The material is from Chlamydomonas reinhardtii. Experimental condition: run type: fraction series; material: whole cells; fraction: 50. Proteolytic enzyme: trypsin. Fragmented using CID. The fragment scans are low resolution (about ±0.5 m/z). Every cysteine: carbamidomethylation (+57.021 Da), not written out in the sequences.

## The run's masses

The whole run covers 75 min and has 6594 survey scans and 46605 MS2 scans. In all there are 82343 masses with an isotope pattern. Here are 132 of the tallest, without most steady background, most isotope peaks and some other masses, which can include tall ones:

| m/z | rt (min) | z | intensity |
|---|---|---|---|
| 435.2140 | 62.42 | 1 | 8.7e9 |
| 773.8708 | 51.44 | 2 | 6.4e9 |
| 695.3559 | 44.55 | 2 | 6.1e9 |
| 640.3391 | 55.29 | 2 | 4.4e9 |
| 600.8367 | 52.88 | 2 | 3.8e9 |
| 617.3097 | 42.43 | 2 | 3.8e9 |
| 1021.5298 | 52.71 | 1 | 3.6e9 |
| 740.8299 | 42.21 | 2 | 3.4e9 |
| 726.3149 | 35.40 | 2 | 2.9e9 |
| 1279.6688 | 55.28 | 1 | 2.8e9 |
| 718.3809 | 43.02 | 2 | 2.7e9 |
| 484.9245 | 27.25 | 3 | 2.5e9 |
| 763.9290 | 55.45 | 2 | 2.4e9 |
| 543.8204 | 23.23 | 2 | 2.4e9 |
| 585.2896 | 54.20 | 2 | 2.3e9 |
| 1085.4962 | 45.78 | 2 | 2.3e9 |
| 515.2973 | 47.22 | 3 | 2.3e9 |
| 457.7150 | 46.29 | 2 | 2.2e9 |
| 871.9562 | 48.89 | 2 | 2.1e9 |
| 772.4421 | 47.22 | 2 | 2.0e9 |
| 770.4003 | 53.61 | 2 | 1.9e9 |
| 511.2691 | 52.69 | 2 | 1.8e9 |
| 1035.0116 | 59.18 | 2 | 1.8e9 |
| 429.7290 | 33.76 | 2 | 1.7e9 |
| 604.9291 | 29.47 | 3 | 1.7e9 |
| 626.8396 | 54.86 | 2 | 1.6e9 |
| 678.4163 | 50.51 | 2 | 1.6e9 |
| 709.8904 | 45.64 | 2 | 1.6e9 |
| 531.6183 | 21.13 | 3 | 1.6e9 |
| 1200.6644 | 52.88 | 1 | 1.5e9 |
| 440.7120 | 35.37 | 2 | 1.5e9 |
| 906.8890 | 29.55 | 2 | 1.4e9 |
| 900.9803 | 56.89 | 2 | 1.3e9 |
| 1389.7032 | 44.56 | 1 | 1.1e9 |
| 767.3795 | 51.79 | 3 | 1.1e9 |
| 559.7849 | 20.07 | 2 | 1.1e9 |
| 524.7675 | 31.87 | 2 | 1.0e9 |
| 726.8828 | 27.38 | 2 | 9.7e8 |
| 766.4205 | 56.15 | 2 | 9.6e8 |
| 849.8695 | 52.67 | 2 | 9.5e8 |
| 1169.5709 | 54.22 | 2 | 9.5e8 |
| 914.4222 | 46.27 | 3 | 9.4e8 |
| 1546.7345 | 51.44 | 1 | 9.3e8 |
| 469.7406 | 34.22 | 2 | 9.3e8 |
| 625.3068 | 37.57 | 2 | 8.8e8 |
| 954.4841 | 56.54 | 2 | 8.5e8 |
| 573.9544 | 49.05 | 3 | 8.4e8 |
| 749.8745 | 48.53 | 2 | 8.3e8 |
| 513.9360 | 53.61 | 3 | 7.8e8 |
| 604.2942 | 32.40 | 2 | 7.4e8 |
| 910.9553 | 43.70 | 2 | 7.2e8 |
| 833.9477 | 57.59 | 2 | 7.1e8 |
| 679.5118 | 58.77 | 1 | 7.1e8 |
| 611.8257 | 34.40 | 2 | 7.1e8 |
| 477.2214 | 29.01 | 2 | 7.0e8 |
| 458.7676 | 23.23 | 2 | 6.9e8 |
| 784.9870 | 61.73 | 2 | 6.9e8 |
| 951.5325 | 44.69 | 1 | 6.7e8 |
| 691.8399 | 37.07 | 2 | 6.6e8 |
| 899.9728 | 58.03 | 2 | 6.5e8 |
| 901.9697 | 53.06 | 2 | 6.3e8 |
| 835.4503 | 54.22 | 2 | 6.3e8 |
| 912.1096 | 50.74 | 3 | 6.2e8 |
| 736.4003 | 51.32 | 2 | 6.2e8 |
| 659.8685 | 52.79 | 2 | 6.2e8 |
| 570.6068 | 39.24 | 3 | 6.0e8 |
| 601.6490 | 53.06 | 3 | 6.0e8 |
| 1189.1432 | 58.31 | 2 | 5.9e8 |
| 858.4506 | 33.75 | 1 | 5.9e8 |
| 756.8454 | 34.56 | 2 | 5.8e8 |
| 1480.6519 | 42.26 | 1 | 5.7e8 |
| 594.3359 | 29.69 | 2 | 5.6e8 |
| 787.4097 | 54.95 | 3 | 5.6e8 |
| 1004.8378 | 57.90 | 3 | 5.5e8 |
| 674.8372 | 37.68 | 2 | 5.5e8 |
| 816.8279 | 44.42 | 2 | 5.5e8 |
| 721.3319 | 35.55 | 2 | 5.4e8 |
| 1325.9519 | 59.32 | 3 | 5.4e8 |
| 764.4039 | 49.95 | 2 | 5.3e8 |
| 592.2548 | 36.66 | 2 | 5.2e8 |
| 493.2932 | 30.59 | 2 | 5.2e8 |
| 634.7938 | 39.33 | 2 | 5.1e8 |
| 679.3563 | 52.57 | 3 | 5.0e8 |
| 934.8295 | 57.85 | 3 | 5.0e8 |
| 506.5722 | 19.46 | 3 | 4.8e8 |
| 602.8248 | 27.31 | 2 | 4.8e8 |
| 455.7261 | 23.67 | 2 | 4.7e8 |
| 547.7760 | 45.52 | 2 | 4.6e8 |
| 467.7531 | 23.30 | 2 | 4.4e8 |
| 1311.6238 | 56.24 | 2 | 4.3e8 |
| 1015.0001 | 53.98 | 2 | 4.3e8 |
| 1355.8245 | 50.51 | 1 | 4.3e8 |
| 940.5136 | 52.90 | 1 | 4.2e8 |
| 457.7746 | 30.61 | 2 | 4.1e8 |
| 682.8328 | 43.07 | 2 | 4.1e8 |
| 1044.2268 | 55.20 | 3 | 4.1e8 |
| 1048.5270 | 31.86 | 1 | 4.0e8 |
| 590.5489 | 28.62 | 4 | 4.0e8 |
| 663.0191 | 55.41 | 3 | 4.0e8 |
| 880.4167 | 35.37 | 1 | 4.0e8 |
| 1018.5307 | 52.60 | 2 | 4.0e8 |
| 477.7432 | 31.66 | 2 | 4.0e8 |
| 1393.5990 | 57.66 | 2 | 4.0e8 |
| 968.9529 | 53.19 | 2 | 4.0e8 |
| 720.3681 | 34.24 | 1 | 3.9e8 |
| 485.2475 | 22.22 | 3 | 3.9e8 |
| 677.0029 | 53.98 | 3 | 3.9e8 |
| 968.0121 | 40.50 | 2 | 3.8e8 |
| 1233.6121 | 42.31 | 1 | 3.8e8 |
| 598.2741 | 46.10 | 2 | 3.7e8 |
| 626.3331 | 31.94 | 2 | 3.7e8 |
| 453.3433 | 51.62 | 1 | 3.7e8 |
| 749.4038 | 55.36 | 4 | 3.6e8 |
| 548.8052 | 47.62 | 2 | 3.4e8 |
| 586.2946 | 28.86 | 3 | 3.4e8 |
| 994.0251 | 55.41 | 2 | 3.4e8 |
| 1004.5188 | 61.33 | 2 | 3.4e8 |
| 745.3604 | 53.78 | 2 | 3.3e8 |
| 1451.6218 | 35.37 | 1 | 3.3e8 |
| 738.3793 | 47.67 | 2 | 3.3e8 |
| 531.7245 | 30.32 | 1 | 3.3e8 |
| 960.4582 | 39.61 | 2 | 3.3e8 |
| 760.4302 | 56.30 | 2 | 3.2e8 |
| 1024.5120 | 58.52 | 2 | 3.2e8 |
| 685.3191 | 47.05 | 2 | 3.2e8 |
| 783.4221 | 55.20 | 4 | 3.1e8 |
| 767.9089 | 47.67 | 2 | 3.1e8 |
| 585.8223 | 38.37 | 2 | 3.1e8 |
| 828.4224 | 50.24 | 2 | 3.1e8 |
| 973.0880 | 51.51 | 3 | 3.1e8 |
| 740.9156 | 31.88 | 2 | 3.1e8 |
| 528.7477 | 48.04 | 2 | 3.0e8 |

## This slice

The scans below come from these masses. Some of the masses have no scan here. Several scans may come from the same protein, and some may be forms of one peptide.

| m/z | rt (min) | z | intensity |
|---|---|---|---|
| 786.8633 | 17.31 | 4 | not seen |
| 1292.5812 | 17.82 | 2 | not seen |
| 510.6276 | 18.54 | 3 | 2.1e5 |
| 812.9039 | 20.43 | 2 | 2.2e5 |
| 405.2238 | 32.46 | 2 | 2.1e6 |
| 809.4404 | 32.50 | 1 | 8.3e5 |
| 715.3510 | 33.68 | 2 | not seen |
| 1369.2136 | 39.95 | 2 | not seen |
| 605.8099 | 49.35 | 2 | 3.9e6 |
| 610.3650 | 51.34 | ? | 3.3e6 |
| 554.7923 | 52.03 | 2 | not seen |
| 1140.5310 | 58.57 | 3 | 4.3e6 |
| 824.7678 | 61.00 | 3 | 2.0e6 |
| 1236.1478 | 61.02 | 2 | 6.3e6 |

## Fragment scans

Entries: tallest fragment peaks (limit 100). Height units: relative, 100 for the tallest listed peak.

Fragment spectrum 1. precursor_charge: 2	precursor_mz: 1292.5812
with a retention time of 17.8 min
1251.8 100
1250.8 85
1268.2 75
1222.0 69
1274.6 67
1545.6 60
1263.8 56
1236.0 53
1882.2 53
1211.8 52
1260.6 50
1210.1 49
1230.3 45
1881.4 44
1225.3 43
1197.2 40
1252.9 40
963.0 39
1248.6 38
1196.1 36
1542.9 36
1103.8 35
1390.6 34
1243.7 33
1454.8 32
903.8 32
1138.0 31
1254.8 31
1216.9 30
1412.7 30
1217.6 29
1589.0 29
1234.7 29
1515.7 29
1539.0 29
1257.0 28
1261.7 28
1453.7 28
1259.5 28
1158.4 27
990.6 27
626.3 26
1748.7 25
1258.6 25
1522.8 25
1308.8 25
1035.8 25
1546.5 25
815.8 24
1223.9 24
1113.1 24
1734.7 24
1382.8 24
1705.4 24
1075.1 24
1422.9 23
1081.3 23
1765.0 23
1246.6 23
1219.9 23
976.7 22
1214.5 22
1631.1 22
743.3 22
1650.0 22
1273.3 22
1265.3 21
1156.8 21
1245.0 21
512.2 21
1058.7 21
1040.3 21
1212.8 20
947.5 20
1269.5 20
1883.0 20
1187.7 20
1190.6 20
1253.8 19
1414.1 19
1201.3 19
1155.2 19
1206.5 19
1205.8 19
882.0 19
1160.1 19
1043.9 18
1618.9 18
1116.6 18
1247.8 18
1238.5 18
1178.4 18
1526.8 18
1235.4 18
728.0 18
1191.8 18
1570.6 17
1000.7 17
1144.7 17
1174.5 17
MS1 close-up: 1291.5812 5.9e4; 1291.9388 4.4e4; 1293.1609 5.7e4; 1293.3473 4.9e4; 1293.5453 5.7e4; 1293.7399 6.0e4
Best candidate: no reliable match

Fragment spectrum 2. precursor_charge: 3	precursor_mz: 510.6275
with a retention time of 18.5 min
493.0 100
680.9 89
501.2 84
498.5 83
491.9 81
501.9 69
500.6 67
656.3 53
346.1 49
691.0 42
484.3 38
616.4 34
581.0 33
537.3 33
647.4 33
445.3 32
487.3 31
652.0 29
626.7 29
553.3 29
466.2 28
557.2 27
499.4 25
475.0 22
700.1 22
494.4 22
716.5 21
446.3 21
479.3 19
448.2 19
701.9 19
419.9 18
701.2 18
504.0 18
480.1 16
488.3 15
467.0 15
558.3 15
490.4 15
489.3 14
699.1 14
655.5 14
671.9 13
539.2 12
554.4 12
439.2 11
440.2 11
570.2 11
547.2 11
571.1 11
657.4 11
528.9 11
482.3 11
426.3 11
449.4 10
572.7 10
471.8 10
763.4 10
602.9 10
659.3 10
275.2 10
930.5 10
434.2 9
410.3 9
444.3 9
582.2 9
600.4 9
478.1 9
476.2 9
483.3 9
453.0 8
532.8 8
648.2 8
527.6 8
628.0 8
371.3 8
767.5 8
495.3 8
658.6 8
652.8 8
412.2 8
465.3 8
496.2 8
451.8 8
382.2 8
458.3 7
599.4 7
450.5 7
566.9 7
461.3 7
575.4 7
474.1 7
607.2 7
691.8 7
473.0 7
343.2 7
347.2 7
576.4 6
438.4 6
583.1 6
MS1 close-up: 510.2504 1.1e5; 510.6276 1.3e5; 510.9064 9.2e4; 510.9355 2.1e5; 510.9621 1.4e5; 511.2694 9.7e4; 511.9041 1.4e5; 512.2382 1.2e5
Best candidate: KVAVGGSPAYIPDKK
Confidence: 0.99
From: non-specific serine/threonine protein kinase (Mut9, Q8W1K7)
Explained peaks: y2 (275.2), y6(2+) (382.2), y8(2+) or b10(2+) (466.2), y4 (487.3), y11(2+) (566.9), b7 (599.4), y5 (600.4), y12(2+) (616.4), y13(2+) (652.0), y6 (763.4), b9 (767.5), b10 (930.5)

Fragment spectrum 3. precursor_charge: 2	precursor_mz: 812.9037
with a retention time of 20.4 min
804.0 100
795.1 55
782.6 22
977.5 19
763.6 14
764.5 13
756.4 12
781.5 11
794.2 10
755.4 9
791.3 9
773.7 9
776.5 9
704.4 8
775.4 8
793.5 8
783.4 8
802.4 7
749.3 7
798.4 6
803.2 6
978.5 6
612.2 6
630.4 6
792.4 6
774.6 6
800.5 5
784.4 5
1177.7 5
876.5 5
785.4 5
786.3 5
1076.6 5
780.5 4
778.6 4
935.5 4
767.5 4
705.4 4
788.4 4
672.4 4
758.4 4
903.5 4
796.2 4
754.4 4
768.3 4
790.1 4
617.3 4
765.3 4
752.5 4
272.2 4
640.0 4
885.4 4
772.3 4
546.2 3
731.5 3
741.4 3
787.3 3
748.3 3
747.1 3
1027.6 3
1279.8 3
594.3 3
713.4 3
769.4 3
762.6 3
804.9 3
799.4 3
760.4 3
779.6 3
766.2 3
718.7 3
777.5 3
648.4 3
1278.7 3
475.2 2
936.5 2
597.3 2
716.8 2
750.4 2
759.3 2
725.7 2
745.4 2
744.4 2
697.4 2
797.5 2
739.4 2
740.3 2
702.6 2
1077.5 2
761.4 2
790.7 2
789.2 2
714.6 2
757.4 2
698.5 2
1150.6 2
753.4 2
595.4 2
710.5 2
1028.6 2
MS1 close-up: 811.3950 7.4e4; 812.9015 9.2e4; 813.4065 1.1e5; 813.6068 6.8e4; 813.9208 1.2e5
Best candidate: SSATTTVTTASAAEAQK
Confidence: 0.99
From: Ion transport domain-containing protein (CHLRE_10g444850v5, A0A2K3DAR0)
Explained peaks: y4 (475.2), y5 (546.2), y6 (617.3), b7-H2O (630.4), b7 (648.4), y7 (704.4), y7 isotope (705.4), b8 (749.3), b8 isotope (750.4), y8-NH3 (758.4), y8-NH3 isotope (759.3), y8 (775.4), p-H2O(2+) (804.0), y9 (876.5), b10-H2O (903.5), y10 (977.5), y10 isotope (978.5), y11 (1076.6), y11 isotope (1077.5), b13 (1150.6), y12 (1177.7), y13 (1278.7), b14 (1279.8)

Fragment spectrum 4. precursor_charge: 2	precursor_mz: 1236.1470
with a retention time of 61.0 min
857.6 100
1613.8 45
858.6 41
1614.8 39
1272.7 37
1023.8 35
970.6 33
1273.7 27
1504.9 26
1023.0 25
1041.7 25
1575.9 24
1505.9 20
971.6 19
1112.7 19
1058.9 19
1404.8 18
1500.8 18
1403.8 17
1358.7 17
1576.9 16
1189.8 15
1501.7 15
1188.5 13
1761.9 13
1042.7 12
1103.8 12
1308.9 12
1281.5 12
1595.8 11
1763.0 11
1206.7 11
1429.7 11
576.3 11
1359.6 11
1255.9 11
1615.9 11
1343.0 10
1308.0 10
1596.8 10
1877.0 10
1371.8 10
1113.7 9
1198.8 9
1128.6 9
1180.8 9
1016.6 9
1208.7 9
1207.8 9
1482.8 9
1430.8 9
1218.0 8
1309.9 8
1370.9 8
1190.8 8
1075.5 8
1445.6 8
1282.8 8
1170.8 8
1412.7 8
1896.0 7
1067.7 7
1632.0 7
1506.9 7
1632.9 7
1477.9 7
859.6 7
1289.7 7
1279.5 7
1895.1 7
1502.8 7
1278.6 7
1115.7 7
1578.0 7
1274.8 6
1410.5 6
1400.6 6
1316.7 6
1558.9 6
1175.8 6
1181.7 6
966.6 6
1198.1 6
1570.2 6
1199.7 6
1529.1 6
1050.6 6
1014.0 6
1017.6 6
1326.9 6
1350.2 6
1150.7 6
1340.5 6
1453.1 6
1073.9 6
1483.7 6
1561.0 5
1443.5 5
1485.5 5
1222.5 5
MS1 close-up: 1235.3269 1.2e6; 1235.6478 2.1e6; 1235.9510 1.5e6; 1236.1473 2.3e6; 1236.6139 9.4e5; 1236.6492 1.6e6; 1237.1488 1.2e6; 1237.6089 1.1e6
Best candidate: GIALAPADWATMCAALPAISSALAK with an M+1 precursor
Confidence: 0.99
From: DEK-C domain-containing protein (CHLRE_07g325722v5, A0A2K3DJD3)
Explained peaks: y6 or b7-H2O (576.3), y9 (857.6), y9 isotope (858.6), b10 (966.6), y10 (970.6), y10 isotope (971.6), y20(2+) (1023.0), y11 (1041.7), y11 isotope (1042.7), y21(2+) (1058.9), b11 (1067.7), y12 (1112.7), y12 isotope (1113.7), y23(2+) (1150.7), y13 (1272.7), y13 isotope (1273.7), b13 (1358.7), b13 isotope (1359.6), y14 (1403.8), y14 isotope (1404.8), b14-NH3 (1412.7), b14 (1429.7), b14 isotope (1430.8), b15-H2O (1482.8), b15-H2O isotope (1483.7), b15 (1500.8), b15 isotope (1501.7), y15 (1504.9), y15 isotope (1505.9), y16-NH3 (1558.9), y16 (1575.9), y16 isotope (1576.9), b16-H2O (1595.8), b16-H2O isotope (1596.8), b16 (1613.8), b16 isotope (1614.8), y17 (1761.9), y17 isotope (1763.0), y18 (1877.0), b19 (1895.1), b19 isotope (1896.0)

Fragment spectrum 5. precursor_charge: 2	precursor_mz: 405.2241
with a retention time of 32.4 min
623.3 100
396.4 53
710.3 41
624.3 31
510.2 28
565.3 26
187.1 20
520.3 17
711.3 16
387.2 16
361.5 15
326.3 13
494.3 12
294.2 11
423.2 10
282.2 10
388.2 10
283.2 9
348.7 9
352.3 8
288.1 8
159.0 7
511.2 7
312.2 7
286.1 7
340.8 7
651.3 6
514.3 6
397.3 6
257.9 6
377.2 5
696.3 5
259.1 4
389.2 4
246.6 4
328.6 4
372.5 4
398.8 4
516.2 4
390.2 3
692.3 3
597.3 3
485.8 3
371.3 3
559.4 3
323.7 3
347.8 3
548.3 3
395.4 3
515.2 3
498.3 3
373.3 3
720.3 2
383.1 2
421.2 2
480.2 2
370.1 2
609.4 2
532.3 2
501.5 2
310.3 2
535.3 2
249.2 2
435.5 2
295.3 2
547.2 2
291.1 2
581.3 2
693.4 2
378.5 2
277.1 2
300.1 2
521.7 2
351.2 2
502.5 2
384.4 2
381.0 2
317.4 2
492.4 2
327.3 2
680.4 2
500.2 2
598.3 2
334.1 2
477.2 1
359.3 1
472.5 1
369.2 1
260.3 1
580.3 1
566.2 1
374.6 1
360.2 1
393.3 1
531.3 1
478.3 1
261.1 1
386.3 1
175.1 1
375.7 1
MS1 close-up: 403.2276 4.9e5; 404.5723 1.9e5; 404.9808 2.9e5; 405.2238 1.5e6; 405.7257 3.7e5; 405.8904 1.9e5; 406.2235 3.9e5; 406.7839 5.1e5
Best candidate: VSLSEFK
Confidence: 0.99
From: DEK-C domain-containing protein (CHLRE_07g325722v5, A0A2K3DJD3)
Explained peaks: a2 (159.0), b2 (187.1), b3-H2O (282.2), y2 (294.2), b4 (387.2), p-H2O(2+) (396.4), y3 (423.2), y4 (510.2), y4 isotope (511.2), b5 (516.2), y5 (623.3), y5 isotope (624.3), y6-H2O (692.3), y6-H2O isotope (693.4), y6 (710.3), y6 isotope (711.3)

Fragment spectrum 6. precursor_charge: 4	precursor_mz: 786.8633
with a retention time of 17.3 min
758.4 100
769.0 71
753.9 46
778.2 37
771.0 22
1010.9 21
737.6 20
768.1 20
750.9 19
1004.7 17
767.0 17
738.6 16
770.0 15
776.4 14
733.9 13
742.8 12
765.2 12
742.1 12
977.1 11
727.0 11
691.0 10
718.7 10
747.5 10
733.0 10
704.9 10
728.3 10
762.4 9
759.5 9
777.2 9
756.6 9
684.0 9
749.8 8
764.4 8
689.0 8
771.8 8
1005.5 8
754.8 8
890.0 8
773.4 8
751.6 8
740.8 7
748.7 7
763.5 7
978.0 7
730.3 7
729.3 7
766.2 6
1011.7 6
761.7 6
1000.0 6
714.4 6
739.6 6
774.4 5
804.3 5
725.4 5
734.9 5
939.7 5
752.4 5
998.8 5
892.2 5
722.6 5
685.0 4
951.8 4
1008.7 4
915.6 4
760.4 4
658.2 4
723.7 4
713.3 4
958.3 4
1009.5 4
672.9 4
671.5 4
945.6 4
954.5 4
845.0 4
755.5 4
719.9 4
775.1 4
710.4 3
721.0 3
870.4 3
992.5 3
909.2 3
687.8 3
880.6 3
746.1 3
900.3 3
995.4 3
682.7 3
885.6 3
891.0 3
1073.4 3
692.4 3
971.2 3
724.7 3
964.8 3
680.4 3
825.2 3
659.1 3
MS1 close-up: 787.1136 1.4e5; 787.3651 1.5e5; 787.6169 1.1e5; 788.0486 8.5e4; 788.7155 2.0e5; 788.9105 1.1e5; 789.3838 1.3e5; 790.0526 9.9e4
Best candidate: not identified

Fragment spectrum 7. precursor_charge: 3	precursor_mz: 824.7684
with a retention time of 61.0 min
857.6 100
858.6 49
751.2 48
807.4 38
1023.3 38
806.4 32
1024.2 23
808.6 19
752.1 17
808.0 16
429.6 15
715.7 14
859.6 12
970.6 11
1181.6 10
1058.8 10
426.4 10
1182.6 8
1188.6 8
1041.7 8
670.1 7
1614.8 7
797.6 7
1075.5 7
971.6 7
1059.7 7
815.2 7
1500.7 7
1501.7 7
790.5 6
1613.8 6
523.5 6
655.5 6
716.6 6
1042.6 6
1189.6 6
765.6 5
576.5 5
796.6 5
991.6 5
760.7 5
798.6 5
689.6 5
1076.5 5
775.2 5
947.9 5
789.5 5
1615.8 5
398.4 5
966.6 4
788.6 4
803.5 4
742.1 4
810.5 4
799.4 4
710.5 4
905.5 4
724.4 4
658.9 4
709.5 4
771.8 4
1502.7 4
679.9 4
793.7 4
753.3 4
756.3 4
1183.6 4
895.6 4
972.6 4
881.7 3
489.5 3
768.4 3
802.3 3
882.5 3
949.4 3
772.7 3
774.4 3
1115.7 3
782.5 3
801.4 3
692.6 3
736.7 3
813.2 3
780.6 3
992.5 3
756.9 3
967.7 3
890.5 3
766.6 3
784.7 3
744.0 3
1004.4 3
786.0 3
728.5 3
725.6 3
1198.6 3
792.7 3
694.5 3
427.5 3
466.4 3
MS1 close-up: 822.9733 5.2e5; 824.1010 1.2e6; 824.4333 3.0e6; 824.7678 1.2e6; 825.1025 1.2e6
Best candidate: GIALAPADWATMCAALPAISSALAK with an M+2 precursor
Confidence: 0.99
From: DEK-C domain-containing protein (CHLRE_07g325722v5, A0A2K3DJD3)
Explained peaks: b5 (426.4), b5 isotope (427.5), y9(2+) (429.6), y5 (489.5), b6 (523.5), y7 (689.6), b8 (709.5), b14(2+) (715.7), b15(2+) (751.2), y16(2+) (788.6), b16(2+) (807.4), y9 (857.6), y9 isotope (858.6), b9 (895.6), b10 (966.6), b10 isotope (967.7), y10 (970.6), y10 isotope (971.6), y20(2+) (1023.3), y11 (1041.7), y11 isotope (1042.6), y21(2+) (1058.8), b12 (1198.6), b15 (1500.7), b15 isotope (1501.7), b16 (1613.8), b16 isotope (1614.8)

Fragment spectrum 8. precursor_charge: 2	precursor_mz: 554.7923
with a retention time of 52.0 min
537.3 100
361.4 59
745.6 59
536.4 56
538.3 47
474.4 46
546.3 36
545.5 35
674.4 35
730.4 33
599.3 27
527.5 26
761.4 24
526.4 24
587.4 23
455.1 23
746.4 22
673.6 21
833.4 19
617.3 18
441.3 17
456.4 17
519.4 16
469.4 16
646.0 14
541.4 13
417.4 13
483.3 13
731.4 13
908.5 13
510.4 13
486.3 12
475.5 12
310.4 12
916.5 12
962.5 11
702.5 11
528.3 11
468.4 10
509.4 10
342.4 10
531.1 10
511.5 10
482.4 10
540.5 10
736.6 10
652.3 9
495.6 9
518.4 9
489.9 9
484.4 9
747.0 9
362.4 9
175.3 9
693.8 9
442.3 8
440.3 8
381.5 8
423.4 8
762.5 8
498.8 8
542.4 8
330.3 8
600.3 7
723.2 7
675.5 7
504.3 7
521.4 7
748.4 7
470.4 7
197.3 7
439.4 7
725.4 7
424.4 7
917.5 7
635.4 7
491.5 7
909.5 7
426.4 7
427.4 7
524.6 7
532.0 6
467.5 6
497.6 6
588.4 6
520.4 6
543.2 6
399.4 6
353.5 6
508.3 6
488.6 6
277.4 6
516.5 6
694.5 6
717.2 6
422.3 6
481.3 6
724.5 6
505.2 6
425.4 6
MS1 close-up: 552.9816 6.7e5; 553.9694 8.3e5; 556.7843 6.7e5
Best candidate: EAFSSLLWR
Confidence: 0.99
From: MAT1 centre domain-containing protein (CHLRE_16g672753v5, A8JBD7)
Explained peaks: b3-H2O (330.3), y2 (361.4), y2 isotope (362.4), y6(2+) (381.5), y3 (474.4), y3 isotope (475.5), b5-H2O (504.3), p-H2O(2+) (545.5), y4 (587.4), y4 isotope (588.4), b6-H2O (617.3), b6 (635.4), y5 (674.4), y5 isotope (675.5), b7-H2O (730.4), b7-H2O isotope (731.4), b7 (748.4), y6 (761.4), y6 isotope (762.5), y7 (908.5), y7 isotope (909.5), b8-H2O (916.5), b8-H2O isotope (917.5)

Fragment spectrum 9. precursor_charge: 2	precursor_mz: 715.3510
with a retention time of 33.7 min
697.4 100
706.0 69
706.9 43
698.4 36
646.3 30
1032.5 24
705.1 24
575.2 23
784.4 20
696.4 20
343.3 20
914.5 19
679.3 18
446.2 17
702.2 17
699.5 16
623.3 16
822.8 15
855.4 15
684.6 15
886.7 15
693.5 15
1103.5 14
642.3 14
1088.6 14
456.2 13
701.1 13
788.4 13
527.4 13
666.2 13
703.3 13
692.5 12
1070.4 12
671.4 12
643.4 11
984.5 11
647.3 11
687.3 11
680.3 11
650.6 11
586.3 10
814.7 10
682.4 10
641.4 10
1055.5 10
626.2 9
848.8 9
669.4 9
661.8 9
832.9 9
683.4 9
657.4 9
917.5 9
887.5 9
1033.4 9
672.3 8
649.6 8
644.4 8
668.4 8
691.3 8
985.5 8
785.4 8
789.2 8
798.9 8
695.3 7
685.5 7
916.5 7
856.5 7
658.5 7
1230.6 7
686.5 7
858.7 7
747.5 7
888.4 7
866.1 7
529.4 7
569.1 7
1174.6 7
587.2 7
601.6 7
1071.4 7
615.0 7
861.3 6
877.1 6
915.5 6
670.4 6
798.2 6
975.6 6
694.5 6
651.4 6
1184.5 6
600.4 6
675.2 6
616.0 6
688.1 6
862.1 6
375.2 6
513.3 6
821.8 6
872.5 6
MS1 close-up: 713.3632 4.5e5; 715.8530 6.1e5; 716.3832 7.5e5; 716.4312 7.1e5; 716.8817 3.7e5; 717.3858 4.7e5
Best candidate: ALAAADEAAAEAEAR
Confidence: 0.99
From: Uncharacterized protein (CHLRE_12g500400v5, A0A2K3D3B3)
Explained peaks: y3 (375.2), y4 (446.2), b6 (513.3), y5 (575.2), y13(2+) (623.3), b7 (642.3), y6 (646.3), y6 isotope (647.3), b8-H2O (695.3), p-H2O(2+) (706.0), b9 (784.4), b9 isotope (785.4), y8 (788.4), y8 isotope (789.2), b10 (855.4), b10 isotope (856.5), y9 (917.5), b11 (984.5), b11 isotope (985.5), y10 (1032.5), y10 isotope (1033.4), b12 (1055.5), y11 (1103.5), y12 (1174.6), b13 (1184.5)

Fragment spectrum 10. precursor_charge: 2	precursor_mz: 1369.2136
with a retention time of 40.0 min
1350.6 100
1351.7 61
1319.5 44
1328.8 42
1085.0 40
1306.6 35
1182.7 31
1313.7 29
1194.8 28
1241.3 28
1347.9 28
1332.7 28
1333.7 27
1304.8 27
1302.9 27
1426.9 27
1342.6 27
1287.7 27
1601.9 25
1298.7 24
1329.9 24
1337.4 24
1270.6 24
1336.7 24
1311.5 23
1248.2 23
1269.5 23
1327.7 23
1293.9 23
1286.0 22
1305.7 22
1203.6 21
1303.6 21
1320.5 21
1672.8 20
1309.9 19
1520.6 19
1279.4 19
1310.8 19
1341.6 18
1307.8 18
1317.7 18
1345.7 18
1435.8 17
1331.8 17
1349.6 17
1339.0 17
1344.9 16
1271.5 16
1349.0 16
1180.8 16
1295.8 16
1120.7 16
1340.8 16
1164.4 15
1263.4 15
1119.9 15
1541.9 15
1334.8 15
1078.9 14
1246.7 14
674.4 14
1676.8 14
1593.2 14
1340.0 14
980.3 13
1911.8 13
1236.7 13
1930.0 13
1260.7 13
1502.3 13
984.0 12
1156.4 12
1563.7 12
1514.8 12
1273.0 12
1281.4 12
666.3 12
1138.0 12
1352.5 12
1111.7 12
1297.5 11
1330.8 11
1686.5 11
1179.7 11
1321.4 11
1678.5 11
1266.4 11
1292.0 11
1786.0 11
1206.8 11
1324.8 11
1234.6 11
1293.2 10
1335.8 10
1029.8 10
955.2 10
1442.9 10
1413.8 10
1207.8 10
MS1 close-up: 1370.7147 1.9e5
Best candidate: AAAAAAAAPAAGTVASGEPTEVVELGSNKR
Confidence: 0.90
From: DEK-C domain-containing protein (CHLRE_07g325722v5, A0A2K3DJD3)
Explained peaks: b9 (666.3), y6 (674.4), y22(2+) (1085.0), y23(2+) (1120.7), y25-H2O(2+) (1182.7), y12 (1328.8), y12 isotope (1329.9), y14 (1514.8), y15 (1601.9), y16 (1672.8), y19 (1930.0)

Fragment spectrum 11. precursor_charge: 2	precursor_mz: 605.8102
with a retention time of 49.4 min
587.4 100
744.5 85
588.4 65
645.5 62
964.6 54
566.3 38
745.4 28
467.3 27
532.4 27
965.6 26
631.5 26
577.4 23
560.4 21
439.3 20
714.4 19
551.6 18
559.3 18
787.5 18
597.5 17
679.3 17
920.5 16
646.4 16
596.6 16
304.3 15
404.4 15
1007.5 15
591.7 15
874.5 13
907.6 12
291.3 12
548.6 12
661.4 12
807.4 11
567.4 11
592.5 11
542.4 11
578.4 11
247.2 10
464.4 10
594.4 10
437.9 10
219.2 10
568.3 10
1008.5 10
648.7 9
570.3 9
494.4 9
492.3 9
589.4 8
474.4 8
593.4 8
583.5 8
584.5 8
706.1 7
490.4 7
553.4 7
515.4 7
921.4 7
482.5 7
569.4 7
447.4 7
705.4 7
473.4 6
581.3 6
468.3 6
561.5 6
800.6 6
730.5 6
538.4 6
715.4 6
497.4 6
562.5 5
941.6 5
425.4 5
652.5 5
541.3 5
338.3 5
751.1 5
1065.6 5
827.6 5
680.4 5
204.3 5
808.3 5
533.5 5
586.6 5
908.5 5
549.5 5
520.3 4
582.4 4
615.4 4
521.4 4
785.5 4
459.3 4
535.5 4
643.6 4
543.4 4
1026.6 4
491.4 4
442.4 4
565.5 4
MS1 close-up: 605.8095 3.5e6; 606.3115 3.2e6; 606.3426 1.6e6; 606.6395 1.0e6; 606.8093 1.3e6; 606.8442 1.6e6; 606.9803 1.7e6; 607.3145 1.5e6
Best candidate: DMGYVLQLSGK
Confidence: 0.99
From: DEK-C domain-containing protein (CHLRE_07g325722v5, A0A2K3DJD3)
Explained peaks: y2 (204.3), a2 (219.2), b2 (247.2), y3 (291.3), b3 (304.3), y4 (404.4), a4 (439.3), b4 (467.3), b4 isotope (468.3), y5-NH3 (515.4), y5 (532.4), y5 isotope (533.5), y10(2+) (548.6), b5 (566.3), b5 isotope (567.4), y6 (645.5), y6 isotope (646.4), b6-H2O (661.4), b6 (679.3), b6 isotope (680.4), y7 (744.5), y7 isotope (745.4), b7 (807.4), b7 isotope (808.3), y8 (907.6), y8 isotope (908.5), b8 (920.5), b8 isotope (921.4), y9 (964.6), y9 isotope (965.6), b9 (1007.5), b9 isotope (1008.5)

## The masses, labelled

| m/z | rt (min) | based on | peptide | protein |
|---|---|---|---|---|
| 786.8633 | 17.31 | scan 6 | not assigned | - |
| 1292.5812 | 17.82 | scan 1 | not assigned | - |
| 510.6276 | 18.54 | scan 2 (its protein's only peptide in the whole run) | KVAVGGSPAYIPDKK | Mut9 (rests on one peptide) |
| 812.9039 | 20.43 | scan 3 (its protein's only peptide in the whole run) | SSATTTVTTASAAEAQK | Ion transport domain-containing protein (A0A2K3DAR0) (rests on one peptide) |
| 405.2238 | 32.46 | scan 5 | VSLSEFK | DEK-C domain-containing protein (A0A2K3DJD3) |
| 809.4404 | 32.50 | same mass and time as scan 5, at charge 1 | VSLSEFK | DEK-C domain-containing protein (A0A2K3DJD3) |
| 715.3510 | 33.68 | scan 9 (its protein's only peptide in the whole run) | ALAAADEAAAEAEAR | Uncharacterized protein (A0A2K3D3B3) (rests on one peptide) |
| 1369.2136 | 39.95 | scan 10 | AAAAAAAAPAAGTVASGEPTEVVELGSNKR | DEK-C domain-containing protein (A0A2K3DJD3) |
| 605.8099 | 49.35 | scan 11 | DMGYVLQLSGK | DEK-C domain-containing protein (A0A2K3DJD3) |
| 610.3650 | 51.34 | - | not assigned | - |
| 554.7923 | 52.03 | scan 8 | EAFSSLLWR | MAT1 centre domain-containing protein (A8JBD7) |
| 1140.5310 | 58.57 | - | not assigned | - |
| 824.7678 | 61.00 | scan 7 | GIALAPADWATMCAALPAISSALAK with an M+2 precursor | DEK-C domain-containing protein (A0A2K3DJD3) |
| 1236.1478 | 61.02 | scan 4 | GIALAPADWATMCAALPAISSALAK with an M+1 precursor | DEK-C domain-containing protein (A0A2K3DJD3) |

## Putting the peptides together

- Scans 4, 5, 7, 10 and 11: 4 peptides of DEK-C domain-containing protein (CHLRE_07g325722v5, A0A2K3DJD3). These scans cover residues 294-323, 362-386, 388-398 and 401-407 of its 456 residues.